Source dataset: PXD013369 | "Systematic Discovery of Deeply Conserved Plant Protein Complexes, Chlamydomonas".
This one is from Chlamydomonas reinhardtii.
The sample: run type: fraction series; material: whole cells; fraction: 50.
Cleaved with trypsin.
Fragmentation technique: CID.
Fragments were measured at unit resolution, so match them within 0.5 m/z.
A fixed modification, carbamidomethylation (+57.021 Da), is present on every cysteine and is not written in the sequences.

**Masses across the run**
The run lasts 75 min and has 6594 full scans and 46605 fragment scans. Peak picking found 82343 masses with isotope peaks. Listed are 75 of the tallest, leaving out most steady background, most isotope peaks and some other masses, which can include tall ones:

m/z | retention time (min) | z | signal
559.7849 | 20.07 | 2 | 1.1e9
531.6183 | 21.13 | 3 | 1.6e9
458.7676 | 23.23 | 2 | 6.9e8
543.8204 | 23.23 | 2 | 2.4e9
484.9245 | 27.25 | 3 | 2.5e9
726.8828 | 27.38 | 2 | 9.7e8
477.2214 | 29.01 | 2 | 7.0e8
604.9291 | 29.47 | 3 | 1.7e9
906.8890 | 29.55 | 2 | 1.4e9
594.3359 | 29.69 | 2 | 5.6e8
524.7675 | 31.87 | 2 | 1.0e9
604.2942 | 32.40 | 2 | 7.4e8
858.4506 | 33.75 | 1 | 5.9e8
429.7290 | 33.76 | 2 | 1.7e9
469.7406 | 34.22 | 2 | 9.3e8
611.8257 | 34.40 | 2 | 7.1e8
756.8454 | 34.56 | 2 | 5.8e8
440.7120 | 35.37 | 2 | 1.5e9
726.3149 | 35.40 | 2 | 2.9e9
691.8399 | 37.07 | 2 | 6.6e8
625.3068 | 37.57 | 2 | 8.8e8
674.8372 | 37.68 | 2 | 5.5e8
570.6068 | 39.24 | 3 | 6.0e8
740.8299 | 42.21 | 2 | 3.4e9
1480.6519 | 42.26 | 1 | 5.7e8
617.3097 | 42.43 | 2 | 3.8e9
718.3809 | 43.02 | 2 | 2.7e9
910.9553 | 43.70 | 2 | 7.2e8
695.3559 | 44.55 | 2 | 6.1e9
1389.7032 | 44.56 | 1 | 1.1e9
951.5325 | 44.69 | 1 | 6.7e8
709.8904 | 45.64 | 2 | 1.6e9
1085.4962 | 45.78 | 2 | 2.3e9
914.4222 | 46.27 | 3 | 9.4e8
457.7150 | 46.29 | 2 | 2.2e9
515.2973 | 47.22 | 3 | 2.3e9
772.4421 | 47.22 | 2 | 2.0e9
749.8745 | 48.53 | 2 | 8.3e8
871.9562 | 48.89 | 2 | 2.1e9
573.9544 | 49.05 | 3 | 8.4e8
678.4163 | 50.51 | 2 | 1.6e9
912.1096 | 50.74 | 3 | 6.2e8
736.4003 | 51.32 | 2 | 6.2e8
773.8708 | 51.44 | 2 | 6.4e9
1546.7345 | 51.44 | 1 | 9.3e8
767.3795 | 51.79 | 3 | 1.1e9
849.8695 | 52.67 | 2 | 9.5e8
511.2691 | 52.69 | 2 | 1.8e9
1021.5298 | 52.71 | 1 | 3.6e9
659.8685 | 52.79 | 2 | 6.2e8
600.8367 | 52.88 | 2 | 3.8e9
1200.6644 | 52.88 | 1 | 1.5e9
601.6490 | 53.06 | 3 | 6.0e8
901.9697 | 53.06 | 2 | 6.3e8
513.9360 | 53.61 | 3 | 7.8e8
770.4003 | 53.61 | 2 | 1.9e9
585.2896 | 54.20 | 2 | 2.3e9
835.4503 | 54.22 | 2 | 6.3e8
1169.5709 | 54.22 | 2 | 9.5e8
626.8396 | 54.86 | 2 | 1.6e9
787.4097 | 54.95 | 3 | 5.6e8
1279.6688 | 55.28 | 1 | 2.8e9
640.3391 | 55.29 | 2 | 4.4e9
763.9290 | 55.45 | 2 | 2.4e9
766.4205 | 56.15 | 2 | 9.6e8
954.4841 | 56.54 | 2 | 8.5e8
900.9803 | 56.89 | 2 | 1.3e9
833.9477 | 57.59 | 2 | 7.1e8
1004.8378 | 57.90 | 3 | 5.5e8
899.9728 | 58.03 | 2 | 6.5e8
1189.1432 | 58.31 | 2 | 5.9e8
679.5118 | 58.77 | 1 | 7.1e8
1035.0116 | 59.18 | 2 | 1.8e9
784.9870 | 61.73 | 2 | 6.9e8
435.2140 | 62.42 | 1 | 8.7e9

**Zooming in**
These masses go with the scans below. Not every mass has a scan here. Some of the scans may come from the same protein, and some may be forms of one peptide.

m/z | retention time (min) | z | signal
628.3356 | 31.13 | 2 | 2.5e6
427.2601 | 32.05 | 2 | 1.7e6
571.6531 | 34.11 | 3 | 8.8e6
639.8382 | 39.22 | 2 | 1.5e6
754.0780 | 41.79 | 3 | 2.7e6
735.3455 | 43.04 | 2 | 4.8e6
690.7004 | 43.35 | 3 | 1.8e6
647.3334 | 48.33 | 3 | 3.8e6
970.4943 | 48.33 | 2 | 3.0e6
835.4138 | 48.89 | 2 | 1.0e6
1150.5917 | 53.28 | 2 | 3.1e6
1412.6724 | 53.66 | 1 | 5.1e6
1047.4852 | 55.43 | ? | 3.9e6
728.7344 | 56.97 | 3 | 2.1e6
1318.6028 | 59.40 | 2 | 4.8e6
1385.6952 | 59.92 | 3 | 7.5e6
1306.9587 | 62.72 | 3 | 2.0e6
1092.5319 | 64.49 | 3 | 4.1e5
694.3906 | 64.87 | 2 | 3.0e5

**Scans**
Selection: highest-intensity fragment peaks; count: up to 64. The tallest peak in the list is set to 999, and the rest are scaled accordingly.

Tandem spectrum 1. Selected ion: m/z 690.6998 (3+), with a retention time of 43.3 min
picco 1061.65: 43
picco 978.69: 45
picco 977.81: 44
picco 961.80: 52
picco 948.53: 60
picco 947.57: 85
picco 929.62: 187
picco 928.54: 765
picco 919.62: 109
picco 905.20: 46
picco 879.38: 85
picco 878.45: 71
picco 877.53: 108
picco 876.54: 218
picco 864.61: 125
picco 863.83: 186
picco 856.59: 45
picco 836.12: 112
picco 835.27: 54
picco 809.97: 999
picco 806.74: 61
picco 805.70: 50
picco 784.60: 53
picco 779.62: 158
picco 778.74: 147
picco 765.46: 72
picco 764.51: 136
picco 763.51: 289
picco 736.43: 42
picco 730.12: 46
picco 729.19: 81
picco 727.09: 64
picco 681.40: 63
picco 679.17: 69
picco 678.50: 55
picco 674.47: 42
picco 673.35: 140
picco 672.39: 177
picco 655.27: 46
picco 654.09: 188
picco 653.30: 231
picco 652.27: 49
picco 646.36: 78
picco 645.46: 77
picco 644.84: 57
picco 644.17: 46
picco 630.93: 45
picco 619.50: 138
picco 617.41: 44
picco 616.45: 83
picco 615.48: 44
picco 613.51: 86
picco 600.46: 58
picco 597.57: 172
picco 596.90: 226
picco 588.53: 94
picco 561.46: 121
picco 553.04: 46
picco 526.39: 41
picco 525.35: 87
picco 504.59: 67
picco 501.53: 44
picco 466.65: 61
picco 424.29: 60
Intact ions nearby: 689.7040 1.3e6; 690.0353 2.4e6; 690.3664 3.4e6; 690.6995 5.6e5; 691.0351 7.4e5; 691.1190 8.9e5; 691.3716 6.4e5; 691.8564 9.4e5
What it could be:
- KIHGDDVNQNALFDIQIK selected as M+2, high, 99%
Protein: Alpha-1,4 glucan phosphorylase (PHOA, Q2VA40)
Annotated peaks: 616.45 is y5; 763.51 is y6; 876.54 is y7; 947.57 is y8; 1061.65 is y9; 879.38 is b8; 561.46 is b10²⁺; 596.90 is b11²⁺; 653.30 is b12²⁺; 727.09 is b13²⁺; 784.60 is b14²⁺; 617.41 is y5 iso1; 764.51 is y6 iso1; 877.53 is y7 iso1; 948.53 is y8 iso1

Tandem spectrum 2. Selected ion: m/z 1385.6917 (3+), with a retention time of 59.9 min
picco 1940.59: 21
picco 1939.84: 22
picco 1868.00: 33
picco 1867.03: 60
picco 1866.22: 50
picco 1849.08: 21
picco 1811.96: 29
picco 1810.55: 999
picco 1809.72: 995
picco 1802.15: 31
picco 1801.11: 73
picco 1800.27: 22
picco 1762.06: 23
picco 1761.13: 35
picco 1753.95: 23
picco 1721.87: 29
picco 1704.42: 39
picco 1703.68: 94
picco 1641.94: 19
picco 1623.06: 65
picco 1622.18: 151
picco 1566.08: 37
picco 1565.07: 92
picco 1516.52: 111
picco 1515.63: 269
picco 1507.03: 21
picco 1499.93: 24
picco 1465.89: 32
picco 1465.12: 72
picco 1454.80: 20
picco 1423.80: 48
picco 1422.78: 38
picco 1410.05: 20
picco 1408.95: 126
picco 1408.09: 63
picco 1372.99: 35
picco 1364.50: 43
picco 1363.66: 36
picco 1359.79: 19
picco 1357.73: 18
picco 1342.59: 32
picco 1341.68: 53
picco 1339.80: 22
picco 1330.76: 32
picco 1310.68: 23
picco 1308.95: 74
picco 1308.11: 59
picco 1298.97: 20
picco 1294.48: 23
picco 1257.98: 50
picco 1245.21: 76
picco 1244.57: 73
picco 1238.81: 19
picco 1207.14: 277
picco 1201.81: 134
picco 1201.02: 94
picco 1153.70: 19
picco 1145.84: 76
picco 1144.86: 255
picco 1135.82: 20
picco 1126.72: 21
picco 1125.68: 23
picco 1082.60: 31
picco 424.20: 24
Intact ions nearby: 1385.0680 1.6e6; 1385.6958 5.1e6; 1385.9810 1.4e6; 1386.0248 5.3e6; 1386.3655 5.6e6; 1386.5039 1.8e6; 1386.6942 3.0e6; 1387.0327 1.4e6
What it could be:
- LYFLPDYNVTLAETIIPAAELSQ(+0.98)HISTAGTEASGTSNMK, medium, 70%
- LYFLPDYNVTLAETIIPAAELSQHISTAGTEASGTSNMK selected as M+1, very low, 10%
- something else, very low, 20%
Protein: Alpha-1,4 glucan phosphorylase (PHOA, Q2VA40), if the peptide is right
Annotated peaks (best match): 1082.60 is y11; 1341.68 is y14; 1454.80 is y15; 1144.86 is y23²⁺; 1201.81 is y24²⁺; 1257.98 is y25²⁺; 1308.95 is y26²⁺; 1408.95 is y28²⁺; 1465.12 is y29²⁺; 1515.63 is y30²⁺; 1565.07 is y31²⁺; 1622.18 is y32²⁺; 1809.72 is y35²⁺; 1207.14 is y35³⁺; 424.20 is b3; 1125.68 is b9; 1339.80 is b11; 1753.95 is b15; 1849.08 is b16-H2O; 1703.68 is y17-NH3 or y33²⁺; 1126.72 is b9 iso1; 1342.59 is y14 iso1

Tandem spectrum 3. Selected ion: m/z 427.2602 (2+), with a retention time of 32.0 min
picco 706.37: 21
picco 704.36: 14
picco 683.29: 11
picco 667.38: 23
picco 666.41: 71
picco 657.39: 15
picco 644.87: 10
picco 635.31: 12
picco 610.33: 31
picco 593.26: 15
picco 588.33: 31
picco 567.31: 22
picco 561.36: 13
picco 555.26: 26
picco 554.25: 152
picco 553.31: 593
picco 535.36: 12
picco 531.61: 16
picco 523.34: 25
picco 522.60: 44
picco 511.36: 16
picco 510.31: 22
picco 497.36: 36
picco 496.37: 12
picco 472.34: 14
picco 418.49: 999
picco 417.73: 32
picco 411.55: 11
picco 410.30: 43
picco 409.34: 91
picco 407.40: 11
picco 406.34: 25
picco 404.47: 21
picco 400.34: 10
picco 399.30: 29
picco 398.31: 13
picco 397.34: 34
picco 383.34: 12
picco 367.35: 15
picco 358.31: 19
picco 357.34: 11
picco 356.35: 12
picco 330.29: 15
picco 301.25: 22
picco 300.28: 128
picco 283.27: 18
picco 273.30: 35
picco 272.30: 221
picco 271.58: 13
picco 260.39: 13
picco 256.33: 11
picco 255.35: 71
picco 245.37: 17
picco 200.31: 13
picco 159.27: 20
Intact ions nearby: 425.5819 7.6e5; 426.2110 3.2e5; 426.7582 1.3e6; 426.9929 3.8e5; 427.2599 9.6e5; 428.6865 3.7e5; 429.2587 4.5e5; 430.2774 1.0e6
What it could be:
- WLGVHLK selected as M+1, high, 99%
Protein: Alpha-1,4 glucan phosphorylase (PHOA, Q2VA40)
Annotated peaks: 397.34 is y3; 553.31 is y5; 666.41 is y6; 300.28 is b2; 706.37 is b6; 272.30 is a2; 554.25 is y5 iso1; 667.38 is y6 iso1

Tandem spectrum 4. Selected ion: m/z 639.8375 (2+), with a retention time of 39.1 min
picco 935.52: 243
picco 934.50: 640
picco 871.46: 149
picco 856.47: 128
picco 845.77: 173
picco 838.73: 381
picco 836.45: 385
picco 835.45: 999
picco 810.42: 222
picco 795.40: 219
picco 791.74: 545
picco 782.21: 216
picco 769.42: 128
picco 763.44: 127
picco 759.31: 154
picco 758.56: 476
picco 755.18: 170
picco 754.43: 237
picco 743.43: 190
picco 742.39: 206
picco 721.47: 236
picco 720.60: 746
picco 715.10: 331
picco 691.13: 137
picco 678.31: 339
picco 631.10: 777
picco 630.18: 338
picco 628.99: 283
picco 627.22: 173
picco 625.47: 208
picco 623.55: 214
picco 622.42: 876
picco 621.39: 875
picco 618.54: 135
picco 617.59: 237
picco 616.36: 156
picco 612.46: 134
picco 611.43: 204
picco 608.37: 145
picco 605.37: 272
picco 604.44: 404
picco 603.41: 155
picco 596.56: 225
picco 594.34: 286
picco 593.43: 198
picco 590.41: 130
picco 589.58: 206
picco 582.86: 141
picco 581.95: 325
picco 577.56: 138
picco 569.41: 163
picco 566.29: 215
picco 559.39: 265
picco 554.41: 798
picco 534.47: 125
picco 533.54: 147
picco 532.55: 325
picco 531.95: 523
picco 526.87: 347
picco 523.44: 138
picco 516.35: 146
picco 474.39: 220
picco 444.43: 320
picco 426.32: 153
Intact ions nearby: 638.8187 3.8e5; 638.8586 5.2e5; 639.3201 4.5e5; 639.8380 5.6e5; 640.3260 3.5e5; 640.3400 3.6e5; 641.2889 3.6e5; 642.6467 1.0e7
What it could be:
- TDKVDGFLLDR, high, 99%
Protein: Amine oxidase domain-containing protein (CHLRE_12g560900v5, A0A2K3D5G7)
Annotated peaks: 516.35 is y4; 720.60 is y6; 835.45 is y7; 934.50 is y8; 531.95 is y9²⁺; 589.58 is y10²⁺; 444.43 is b4; 559.39 is b5; 616.36 is b6; 763.44 is b7; 426.32 is b4-H2O; 631.10 is precursor-H2O²⁺; 721.47 is y6 iso1; 836.45 is y7 iso1; 935.52 is y8 iso1

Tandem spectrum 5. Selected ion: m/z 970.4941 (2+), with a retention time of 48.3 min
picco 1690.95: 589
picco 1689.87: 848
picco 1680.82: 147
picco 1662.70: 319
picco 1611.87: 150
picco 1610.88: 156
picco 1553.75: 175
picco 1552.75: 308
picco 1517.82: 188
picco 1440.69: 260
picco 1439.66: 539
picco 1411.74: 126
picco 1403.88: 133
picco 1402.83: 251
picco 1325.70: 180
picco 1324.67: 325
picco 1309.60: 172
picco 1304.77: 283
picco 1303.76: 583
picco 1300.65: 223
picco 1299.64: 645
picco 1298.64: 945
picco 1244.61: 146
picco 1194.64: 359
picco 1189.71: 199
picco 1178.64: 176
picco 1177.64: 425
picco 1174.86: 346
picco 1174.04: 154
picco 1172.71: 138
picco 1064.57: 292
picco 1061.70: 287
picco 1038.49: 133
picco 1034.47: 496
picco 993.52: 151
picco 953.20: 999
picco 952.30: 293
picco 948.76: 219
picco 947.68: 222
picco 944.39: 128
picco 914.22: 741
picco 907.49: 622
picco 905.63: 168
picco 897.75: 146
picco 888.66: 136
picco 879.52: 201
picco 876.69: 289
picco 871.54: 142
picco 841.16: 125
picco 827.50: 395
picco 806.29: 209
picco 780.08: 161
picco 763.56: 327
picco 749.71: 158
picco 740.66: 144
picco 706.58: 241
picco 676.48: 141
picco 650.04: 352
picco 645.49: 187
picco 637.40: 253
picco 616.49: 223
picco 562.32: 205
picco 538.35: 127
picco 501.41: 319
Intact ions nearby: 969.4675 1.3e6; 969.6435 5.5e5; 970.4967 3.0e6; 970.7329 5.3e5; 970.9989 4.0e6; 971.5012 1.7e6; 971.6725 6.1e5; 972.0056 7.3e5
What it could be:
- IHGDDVNQNALFDIQIK, high, 99%
Protein: Alpha-1,4 glucan phosphorylase (PHOA, Q2VA40)
Annotated peaks: 501.41 is y4; 616.49 is y5; 763.56 is y6; 876.69 is y7; 947.68 is y8; 1061.70 is y9; 1189.71 is y10; 1303.76 is y11; 1402.83 is y12; 1517.82 is y13; 1689.87 is y15; 914.22 is y16²⁺; 538.35 is b5; 637.40 is b6; 879.52 is b8; 993.52 is b9; 1064.57 is b10; 1177.64 is b11; 1324.67 is b12; 1439.66 is b13; 1552.75 is b14; 1680.82 is b15; 841.16 is b15²⁺; 897.75 is b16²⁺; 1172.71 is y10-NH3; 1411.74 is a13; 1178.64 is b11 iso1; 1304.77 is y11 iso1; 1325.70 is b12 iso1; 1403.88 is y12 iso1; 1440.69 is b13 iso1; 1553.75 is b14 iso1; 1690.95 is y15 iso1

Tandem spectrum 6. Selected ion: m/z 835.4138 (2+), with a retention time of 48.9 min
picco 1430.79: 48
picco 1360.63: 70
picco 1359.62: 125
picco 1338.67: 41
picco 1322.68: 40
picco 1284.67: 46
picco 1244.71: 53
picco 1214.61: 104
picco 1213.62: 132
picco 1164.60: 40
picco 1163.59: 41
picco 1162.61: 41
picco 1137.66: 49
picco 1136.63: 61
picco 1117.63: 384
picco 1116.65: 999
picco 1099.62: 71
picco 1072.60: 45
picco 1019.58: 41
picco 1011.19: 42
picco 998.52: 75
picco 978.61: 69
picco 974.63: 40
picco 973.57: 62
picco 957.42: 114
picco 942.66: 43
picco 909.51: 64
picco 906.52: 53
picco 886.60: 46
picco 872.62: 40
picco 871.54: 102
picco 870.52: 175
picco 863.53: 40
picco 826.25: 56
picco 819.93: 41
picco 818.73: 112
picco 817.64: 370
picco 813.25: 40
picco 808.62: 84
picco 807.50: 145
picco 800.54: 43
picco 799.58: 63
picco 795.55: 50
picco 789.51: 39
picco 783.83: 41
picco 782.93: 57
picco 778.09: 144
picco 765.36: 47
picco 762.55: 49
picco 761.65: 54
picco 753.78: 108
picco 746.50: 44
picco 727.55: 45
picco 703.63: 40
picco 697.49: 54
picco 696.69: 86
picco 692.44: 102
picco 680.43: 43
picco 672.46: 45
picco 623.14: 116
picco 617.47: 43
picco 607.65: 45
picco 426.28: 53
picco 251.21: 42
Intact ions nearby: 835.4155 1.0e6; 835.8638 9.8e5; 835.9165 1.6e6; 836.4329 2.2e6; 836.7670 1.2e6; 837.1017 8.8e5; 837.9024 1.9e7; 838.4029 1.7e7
What it could be:
- DYFKPLVDSVNNMK, high, 99%
Protein: Alpha-1,4 glucan phosphorylase (PHOA, Q2VA40)
Annotated peaks: 692.44 is y6; 807.50 is y7; 906.52 is y8; 1019.58 is y9; 1116.65 is y10; 1244.71 is y11; 623.14 is y11²⁺; 696.69 is y12²⁺; 778.09 is y13²⁺; 426.28 is b3; 863.53 is b7; 978.61 is b8; 789.51 is y7-H2O; 1099.62 is y10-NH3; 746.50 is b6-H2O; 251.21 is a2; 808.62 is y7 iso1; 1117.63 is y10 iso1

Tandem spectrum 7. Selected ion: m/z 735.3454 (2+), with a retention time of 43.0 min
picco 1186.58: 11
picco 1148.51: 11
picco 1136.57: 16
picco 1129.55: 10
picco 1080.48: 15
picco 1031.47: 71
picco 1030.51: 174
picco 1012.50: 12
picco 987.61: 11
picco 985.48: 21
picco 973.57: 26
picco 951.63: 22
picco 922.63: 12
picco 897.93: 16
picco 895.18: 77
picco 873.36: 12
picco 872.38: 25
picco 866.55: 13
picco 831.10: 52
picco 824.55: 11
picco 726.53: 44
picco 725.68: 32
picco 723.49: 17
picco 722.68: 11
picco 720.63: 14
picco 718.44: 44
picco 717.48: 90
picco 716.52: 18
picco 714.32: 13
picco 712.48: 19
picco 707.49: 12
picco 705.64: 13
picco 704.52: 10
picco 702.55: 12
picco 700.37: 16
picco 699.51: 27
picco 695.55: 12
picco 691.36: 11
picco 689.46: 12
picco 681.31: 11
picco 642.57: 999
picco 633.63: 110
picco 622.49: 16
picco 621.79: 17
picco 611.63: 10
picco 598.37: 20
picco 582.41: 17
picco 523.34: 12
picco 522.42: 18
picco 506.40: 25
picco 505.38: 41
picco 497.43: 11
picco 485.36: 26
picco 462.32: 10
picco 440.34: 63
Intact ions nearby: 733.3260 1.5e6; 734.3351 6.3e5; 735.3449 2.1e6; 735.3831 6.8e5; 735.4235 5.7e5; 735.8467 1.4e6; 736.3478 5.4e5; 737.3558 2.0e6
What it could be:
- ADPGVGTCNLYFR, high, 99%
Protein: Amine oxidase domain-containing protein (CHLRE_12g560900v5, A0A2K3D5G7)
Annotated peaks: 485.36 is y3; 973.57 is y7; 1030.51 is y8; 642.57 is y11²⁺; 440.34 is b5; 985.48 is b10; 633.63 is y11-H2O²⁺; 726.53 is precursor-H2O²⁺; 1031.47 is y8 iso1

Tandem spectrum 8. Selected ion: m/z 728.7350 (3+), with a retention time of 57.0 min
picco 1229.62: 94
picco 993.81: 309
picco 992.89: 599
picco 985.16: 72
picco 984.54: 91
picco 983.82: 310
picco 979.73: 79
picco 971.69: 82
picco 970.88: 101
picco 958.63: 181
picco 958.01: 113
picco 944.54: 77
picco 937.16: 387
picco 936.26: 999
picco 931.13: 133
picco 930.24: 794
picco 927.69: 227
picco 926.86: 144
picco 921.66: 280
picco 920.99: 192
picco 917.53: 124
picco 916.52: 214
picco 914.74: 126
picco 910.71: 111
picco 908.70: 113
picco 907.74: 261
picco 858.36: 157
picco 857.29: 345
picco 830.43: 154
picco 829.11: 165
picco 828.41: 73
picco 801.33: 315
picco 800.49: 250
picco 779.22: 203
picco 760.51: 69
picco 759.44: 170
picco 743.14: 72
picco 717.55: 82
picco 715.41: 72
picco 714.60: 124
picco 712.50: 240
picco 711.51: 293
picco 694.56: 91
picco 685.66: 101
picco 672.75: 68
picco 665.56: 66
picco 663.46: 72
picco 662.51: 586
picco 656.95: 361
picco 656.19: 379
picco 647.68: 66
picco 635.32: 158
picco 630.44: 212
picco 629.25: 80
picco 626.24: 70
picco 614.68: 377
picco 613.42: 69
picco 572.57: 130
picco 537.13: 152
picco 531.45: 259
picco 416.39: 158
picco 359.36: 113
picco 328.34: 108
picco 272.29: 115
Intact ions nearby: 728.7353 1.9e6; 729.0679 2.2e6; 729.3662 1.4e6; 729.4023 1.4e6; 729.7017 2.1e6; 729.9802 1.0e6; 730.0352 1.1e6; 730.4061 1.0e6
What it could be:
- SLLGTIDDILARPETTIAER, high, 99%
Protein: Amine oxidase domain-containing protein (CHLRE_12g560900v5, A0A2K3D5G7)
Annotated peaks: 916.52 is y8; 572.57 is y10²⁺; 629.25 is y11²⁺; 685.66 is y12²⁺; 743.14 is y13²⁺; 800.49 is y14²⁺; 857.29 is y15²⁺; 907.74 is y16²⁺; 936.26 is y17²⁺; 992.89 is y18²⁺; 662.51 is y18³⁺; 635.32 is b12²⁺; 917.53 is y8 iso1

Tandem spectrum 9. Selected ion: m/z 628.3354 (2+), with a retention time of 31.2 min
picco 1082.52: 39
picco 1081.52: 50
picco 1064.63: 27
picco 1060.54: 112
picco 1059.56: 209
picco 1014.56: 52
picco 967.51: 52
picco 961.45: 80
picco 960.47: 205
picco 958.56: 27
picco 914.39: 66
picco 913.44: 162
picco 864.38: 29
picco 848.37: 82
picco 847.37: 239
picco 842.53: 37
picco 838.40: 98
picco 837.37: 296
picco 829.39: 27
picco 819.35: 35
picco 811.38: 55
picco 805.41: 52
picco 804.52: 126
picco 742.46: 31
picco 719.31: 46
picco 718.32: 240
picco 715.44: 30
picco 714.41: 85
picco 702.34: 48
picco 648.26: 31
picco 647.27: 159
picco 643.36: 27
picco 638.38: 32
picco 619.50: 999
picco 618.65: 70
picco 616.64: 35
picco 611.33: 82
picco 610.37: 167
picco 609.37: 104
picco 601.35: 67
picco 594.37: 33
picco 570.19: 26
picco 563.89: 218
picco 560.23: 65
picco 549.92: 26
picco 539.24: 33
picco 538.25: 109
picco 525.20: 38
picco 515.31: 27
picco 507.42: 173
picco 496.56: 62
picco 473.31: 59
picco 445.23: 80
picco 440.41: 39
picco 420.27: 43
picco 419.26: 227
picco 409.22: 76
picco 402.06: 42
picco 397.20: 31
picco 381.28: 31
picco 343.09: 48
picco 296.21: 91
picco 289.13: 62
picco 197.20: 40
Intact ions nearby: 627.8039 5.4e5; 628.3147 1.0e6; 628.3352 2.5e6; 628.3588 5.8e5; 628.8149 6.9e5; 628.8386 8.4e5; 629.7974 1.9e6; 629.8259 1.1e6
What it could be:
- PVVLEASDGVGGR, high, 99%
Protein: Amine oxidase domain-containing protein (CHLRE_12g560900v5, A0A2K3D5G7)
Annotated peaks: 289.13 is y3; 445.23 is y5; 560.23 is y6; 647.27 is y7; 718.32 is y8; 847.37 is y9; 960.47 is y10; 1059.56 is y11; 197.20 is b2; 296.21 is b3; 409.22 is b4; 538.25 is b5; 609.37 is b6; 811.38 is b8; 967.51 is b10; 1081.52 is b12; 829.39 is y9-H2O; 381.28 is a4; 619.50 is precursor-H2O²⁺; 539.24 is b5 iso1; 648.26 is y7 iso1; 719.31 is y8 iso1; 848.37 is y9 iso1; 961.45 is y10 iso1; 1060.54 is y11 iso1; 1082.52 is b12 iso1

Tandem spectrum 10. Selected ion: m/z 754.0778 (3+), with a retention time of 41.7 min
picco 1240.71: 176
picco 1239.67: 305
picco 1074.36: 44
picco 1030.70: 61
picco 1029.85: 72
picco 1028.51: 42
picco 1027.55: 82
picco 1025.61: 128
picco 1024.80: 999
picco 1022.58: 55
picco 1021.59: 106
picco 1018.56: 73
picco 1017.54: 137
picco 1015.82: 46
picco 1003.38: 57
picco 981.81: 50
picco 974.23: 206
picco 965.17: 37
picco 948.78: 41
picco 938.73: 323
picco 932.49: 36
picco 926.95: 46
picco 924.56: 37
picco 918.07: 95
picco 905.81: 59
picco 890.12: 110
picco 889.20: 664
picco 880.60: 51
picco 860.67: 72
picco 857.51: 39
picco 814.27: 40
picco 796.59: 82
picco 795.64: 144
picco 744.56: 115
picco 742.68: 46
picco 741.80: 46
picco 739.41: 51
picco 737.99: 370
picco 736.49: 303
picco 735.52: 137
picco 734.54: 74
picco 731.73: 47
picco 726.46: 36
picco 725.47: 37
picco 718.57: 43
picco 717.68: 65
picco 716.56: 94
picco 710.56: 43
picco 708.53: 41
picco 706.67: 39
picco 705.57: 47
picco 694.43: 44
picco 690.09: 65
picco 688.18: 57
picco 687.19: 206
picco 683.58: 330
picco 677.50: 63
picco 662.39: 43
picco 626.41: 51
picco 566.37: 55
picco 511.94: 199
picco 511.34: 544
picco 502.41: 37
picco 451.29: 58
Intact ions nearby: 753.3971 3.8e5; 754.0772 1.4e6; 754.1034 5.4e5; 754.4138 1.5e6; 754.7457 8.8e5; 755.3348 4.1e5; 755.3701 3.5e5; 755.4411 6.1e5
What it could be:
- LVTAVGEVINKDPETKDYLR, high, 99%
Protein: Alpha-1,4 glucan phosphorylase (PHOA, Q2VA40)
Annotated peaks: 451.29 is y3; 566.37 is y4; 694.43 is y5; 795.64 is y6; 924.56 is y7; 1021.59 is y8; 511.34 is y8²⁺; 860.67 is y14²⁺; 889.20 is y15²⁺; 938.73 is y16²⁺; 974.23 is y17²⁺; 1024.80 is y18²⁺; 683.58 is y18³⁺; 1074.36 is y19²⁺; 716.56 is y19³⁺; 1239.67 is b12; 796.59 is y6 iso1; 1022.58 is y8 iso1; 1240.71 is b12 iso1

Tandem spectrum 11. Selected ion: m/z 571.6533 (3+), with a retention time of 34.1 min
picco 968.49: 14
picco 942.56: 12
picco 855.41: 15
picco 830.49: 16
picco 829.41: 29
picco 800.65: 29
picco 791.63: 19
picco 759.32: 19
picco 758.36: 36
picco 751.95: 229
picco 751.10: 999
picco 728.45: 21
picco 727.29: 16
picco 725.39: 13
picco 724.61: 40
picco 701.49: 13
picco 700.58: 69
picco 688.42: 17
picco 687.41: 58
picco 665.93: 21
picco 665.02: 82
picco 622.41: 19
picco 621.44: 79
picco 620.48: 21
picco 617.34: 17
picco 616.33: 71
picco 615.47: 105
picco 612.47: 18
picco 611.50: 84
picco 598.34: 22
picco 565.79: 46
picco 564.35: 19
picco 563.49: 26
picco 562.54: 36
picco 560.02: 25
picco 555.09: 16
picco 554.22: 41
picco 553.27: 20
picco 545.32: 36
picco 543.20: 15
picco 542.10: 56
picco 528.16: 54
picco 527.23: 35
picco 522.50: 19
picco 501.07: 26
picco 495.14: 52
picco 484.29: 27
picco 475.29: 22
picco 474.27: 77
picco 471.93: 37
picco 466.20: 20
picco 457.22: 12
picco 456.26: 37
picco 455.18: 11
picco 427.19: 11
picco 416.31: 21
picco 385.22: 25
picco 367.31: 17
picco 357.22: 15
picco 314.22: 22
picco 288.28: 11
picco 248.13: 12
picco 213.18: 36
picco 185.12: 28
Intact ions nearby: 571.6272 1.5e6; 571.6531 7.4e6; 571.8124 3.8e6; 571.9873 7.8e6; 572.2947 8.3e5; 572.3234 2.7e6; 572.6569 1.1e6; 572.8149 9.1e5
Relative to scan 10, this peptide measures about 547.27 Da lighter. Shifted by that mass, divided by the ion's charge: that scan's y8 to 474.27 (y4 here), y15²⁺ to 615.47 (y11²⁺ here), y16²⁺ to 665.02 (y12²⁺ here), y18²⁺ to 751.10 (y14²⁺ here), y19²⁺ to 800.65 (y15²⁺ here).
What it could be:
- LVTAVGEVINKDPETK, high, 99%
Protein: Alpha-1,4 glucan phosphorylase (PHOA, Q2VA40)
Annotated peaks: 474.27 is y4; 416.31 is y7²⁺; 615.47 is y11²⁺; 665.02 is y12²⁺; 751.10 is y14²⁺; 800.65 is y15²⁺; 213.18 is b2; 314.22 is b3; 484.29 is b5; 620.48 is b12²⁺; 611.50 is b12-H2O²⁺; 185.12 is a2; 475.29 is y4 iso1

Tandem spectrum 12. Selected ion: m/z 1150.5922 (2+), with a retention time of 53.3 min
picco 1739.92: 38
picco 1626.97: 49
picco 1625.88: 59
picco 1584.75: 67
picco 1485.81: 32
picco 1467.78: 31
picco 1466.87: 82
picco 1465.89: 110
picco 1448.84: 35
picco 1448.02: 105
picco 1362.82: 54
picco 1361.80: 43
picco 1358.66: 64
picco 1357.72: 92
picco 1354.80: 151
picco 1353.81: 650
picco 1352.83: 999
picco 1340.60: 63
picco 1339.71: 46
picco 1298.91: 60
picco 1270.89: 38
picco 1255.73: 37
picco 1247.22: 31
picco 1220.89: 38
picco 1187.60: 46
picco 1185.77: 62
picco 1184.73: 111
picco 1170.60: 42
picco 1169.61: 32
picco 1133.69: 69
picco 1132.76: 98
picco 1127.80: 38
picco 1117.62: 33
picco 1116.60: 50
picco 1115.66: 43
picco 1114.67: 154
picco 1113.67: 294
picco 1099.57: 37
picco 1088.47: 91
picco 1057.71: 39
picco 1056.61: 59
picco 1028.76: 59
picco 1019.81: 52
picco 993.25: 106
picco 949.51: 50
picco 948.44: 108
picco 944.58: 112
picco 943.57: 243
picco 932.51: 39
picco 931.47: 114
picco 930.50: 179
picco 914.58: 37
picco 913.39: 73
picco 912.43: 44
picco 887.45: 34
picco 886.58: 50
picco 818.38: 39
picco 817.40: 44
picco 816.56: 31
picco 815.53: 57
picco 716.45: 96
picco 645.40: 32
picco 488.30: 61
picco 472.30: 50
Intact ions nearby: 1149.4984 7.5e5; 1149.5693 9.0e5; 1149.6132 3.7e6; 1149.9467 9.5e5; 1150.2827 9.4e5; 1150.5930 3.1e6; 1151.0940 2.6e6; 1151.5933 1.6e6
What it could be:
- MLATGSNCLPAAGIGAVADQLAAK, high, 99%
Protein: Amine oxidase domain-containing protein (CHLRE_12g560900v5, A0A2K3D5G7)
Annotated peaks: 645.40 is y6; 716.45 is y7; 815.53 is y8; 886.58 is y9; 943.57 is y10; 1056.61 is y11; 1113.67 is y12; 1184.73 is y13; 1255.73 is y14; 1352.83 is y15; 1465.89 is y16; 1625.88 is y17; 1739.92 is y18; 993.25 is y21²⁺; 1028.76 is y22²⁺; 948.44 is b9; 1116.60 is b11; 1187.60 is b12; 1357.72 is b14; 1485.81 is b16; 1584.75 is b17; 817.40 is b8-H2O; 930.50 is b9-H2O; 1099.57 is b11-NH3; 1169.61 is b12-H2O; 1170.60 is b12-NH3; 1339.71 is b14-H2O; 1340.60 is b14-NH3; 1088.47 is a11; 816.56 is y8 iso1; 887.45 is y9 iso1; 944.58 is y10 iso1; 949.51 is b9 iso1; 1057.71 is y11 iso1; 1114.67 is y12 iso1; 1117.62 is b11 iso1; 1185.77 is y13 iso1; 1353.81 is y15 iso1; 1358.66 is b14 iso1; 1466.87 is y16 iso1; 1626.97 is y17 iso1

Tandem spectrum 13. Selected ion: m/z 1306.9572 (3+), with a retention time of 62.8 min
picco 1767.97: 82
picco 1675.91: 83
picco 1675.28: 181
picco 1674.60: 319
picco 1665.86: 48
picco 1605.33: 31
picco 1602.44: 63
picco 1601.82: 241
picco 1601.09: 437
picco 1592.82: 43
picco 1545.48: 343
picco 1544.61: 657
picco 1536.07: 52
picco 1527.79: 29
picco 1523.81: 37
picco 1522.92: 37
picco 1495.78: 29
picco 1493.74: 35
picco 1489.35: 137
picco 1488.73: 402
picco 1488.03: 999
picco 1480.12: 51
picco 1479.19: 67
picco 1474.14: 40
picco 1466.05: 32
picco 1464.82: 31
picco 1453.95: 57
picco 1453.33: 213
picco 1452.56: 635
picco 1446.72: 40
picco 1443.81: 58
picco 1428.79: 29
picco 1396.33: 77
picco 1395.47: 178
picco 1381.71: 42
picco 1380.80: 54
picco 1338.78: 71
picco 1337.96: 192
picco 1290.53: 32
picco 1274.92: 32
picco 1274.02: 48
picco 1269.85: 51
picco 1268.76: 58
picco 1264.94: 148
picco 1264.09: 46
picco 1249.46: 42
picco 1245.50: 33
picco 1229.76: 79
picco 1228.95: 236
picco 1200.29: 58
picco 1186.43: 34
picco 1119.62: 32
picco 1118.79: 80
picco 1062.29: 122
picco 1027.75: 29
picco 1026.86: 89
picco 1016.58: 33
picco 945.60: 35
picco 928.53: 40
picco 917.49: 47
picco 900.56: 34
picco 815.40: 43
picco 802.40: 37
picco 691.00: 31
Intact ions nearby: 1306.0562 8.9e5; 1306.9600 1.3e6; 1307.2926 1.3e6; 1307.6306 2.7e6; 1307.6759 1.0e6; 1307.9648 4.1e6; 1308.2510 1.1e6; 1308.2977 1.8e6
What it could be:
- VGNDWFLLANDFAGYLAAQEEVDATYKDQAEWLR, high, 99%
Protein: Alpha-1,4 glucan phosphorylase (PHOA, Q2VA40)
Annotated peaks: 802.40 is y6; 917.49 is y7; 1380.80 is y11; 691.00 is y11²⁺; 1495.78 is y12; 1026.86 is y17²⁺; 1062.29 is y18²⁺; 1118.79 is y19²⁺; 1200.29 is y20²⁺; 1228.95 is y21²⁺; 1264.09 is y22²⁺; 1337.96 is y23²⁺; 1395.47 is y24²⁺; 1452.56 is y25²⁺; 1488.03 is y26²⁺; 1544.61 is y27²⁺; 1601.09 is y28²⁺; 1674.60 is y29²⁺; 945.60 is b8; 1016.58 is b9; 1245.50 is b11; 815.40 is b7-NH3; 928.53 is b8-NH3; 1446.72 is b13-NH3; 1381.71 is y11 iso1

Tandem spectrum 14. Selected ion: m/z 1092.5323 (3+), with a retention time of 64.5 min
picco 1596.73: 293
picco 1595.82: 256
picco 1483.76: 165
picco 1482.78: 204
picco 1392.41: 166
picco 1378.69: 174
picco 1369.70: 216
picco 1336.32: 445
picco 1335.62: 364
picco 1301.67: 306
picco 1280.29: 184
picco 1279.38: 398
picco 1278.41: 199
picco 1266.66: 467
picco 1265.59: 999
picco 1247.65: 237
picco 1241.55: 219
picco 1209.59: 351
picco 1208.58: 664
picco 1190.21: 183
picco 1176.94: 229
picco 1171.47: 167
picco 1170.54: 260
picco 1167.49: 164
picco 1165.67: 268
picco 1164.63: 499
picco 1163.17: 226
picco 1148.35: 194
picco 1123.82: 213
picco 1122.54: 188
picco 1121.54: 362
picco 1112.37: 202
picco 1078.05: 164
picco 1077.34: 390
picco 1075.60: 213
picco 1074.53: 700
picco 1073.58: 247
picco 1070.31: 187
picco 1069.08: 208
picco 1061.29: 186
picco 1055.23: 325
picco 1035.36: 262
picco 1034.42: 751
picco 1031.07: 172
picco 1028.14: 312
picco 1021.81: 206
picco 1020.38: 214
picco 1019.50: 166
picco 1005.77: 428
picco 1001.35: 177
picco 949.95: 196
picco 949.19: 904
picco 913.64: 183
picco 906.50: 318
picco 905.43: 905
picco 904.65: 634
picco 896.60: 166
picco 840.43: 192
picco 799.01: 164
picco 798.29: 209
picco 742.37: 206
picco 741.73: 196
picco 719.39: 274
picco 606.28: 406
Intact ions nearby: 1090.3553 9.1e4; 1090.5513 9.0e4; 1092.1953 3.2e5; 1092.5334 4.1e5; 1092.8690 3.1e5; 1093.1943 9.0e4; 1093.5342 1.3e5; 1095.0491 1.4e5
What it could be:
- WLAWCNPELAQLITEALGSSEWINDTEK selected as M+1, high, 98%
Protein: Alpha-1,4 glucan phosphorylase (PHOA, Q2VA40)
Annotated peaks: 606.28 is y5; 719.39 is y6; 905.43 is y7; 1034.42 is y8; 1121.54 is y9; 1208.58 is y10; 1265.59 is y11; 1378.69 is y12; 1170.54 is b9; 1241.55 is b10; 1369.70 is b11; 1482.78 is b12; 1595.82 is b13; 913.64 is b15²⁺; 949.19 is b16²⁺; 1005.77 is b17²⁺; 1077.34 is b19²⁺; 1335.62 is b23²⁺; 1392.41 is b24²⁺; 904.65 is b15-H2O²⁺; 906.50 is y7 iso1; 1035.36 is y8 iso1; 1122.54 is y9 iso1; 1171.47 is b9 iso1; 1209.59 is y10 iso1; 1266.66 is y11 iso1; 1483.76 is b12 iso1; 1596.73 is b13 iso1

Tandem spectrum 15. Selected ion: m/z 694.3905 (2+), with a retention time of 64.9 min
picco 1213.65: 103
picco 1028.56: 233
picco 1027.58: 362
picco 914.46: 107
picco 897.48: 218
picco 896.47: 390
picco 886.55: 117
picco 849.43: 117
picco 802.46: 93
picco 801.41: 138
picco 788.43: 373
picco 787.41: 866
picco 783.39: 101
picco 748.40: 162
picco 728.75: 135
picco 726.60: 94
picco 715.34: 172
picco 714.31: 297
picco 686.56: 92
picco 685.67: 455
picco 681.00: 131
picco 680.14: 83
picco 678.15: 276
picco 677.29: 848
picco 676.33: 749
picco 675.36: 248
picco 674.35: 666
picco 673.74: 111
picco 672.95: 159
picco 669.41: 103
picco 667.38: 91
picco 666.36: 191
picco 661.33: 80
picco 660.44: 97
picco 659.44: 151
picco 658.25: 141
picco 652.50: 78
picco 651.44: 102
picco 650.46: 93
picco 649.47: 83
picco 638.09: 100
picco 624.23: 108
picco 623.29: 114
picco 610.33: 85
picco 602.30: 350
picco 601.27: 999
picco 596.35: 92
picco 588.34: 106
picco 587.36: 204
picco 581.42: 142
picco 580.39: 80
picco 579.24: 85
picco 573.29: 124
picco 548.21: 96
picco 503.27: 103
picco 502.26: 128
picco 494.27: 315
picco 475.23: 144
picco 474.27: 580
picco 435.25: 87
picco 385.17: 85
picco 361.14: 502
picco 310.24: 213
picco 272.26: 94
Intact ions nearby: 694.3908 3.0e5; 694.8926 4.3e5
What it could be:
- (-17.03)-QYLNVLSIIWR, high, 99%
Protein: Alpha-1,4 glucan phosphorylase (PHOA, Q2VA40)
Annotated peaks: 361.14 is y2; 474.27 is y3; 587.36 is y4; 674.35 is y5; 787.41 is y6; 886.55 is y7; 502.26 is b4; 601.27 is b5; 714.31 is b6; 801.41 is b7; 914.46 is b8; 1027.58 is b9; 1213.65 is b10; 783.39 is b7-H2O; 896.47 is b8-H2O; 573.29 is a5; 685.67 is precursor-H2O²⁺; 475.23 is y3 iso1; 602.30 is b5 iso1; 675.36 is y5 iso1; 715.34 is b6 iso1; 788.43 is y6 iso1; 1028.56 is b9 iso1

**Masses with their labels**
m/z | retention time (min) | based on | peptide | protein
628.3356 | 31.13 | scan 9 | PVVLEASDGVGGR | Amine oxidase domain-containing protein (A0A2K3D5G7)
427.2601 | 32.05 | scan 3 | WLGVHLK selected as M+1 | PHOA
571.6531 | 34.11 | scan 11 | LVTAVGEVINKDPETK | PHOA
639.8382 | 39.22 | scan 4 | TDKVDGFLLDR | Amine oxidase domain-containing protein (A0A2K3D5G7)
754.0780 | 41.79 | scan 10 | LVTAVGEVINKDPETKDYLR | PHOA
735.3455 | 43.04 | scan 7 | ADPGVGTCNLYFR | Amine oxidase domain-containing protein (A0A2K3D5G7)
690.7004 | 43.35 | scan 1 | KIHGDDVNQNALFDIQIK selected as M+2 | PHOA
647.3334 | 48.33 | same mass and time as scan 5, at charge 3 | IHGDDVNQNALFDIQIK | PHOA
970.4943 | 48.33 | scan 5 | IHGDDVNQNALFDIQIK | PHOA
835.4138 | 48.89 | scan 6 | DYFKPLVDSVNNMK | PHOA
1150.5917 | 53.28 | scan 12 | MLATGSNCLPAAGIGAVADQLAAK | Amine oxidase domain-containing protein (A0A2K3D5G7)
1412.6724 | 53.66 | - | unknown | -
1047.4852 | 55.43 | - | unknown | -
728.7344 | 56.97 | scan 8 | SLLGTIDDILARPETTIAER | Amine oxidase domain-containing protein (A0A2K3D5G7)
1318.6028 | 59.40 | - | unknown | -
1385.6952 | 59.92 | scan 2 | LYFLPDYNVTLAETIIPAAELSQ(+0.98)HISTAGTEASGTSNMK (uncertain) | PHOA, if the peptide is right
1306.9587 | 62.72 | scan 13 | VGNDWFLLANDFAGYLAAQEEVDATYKDQAEWLR | PHOA
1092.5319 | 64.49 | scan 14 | WLAWCNPELAQLITEALGSSEWINDTEK selected as M+1 | PHOA
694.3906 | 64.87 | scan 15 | (-17.03)-QYLNVLSIIWR | PHOA

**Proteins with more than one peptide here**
- Scans 1, 3, 5, 6, 10, 11, 13, 14 and 15: 9 peptides of Alpha-1,4 glucan phosphorylase (PHOA, Q2VA40). These scans cover residues 439-445, 526-553, 587-604, 612-622, 662-681 and 790-837 of its 872 residues. Scan 2 may belong here too.
- Scans 4, 7, 8, 9 and 12: 5 peptides of Amine oxidase domain-containing protein (CHLRE_12g560900v5, A0A2K3D5G7). These scans cover residues 76-88, 91-101, 176-195, 236-259 and 317-329 of its 467 residues.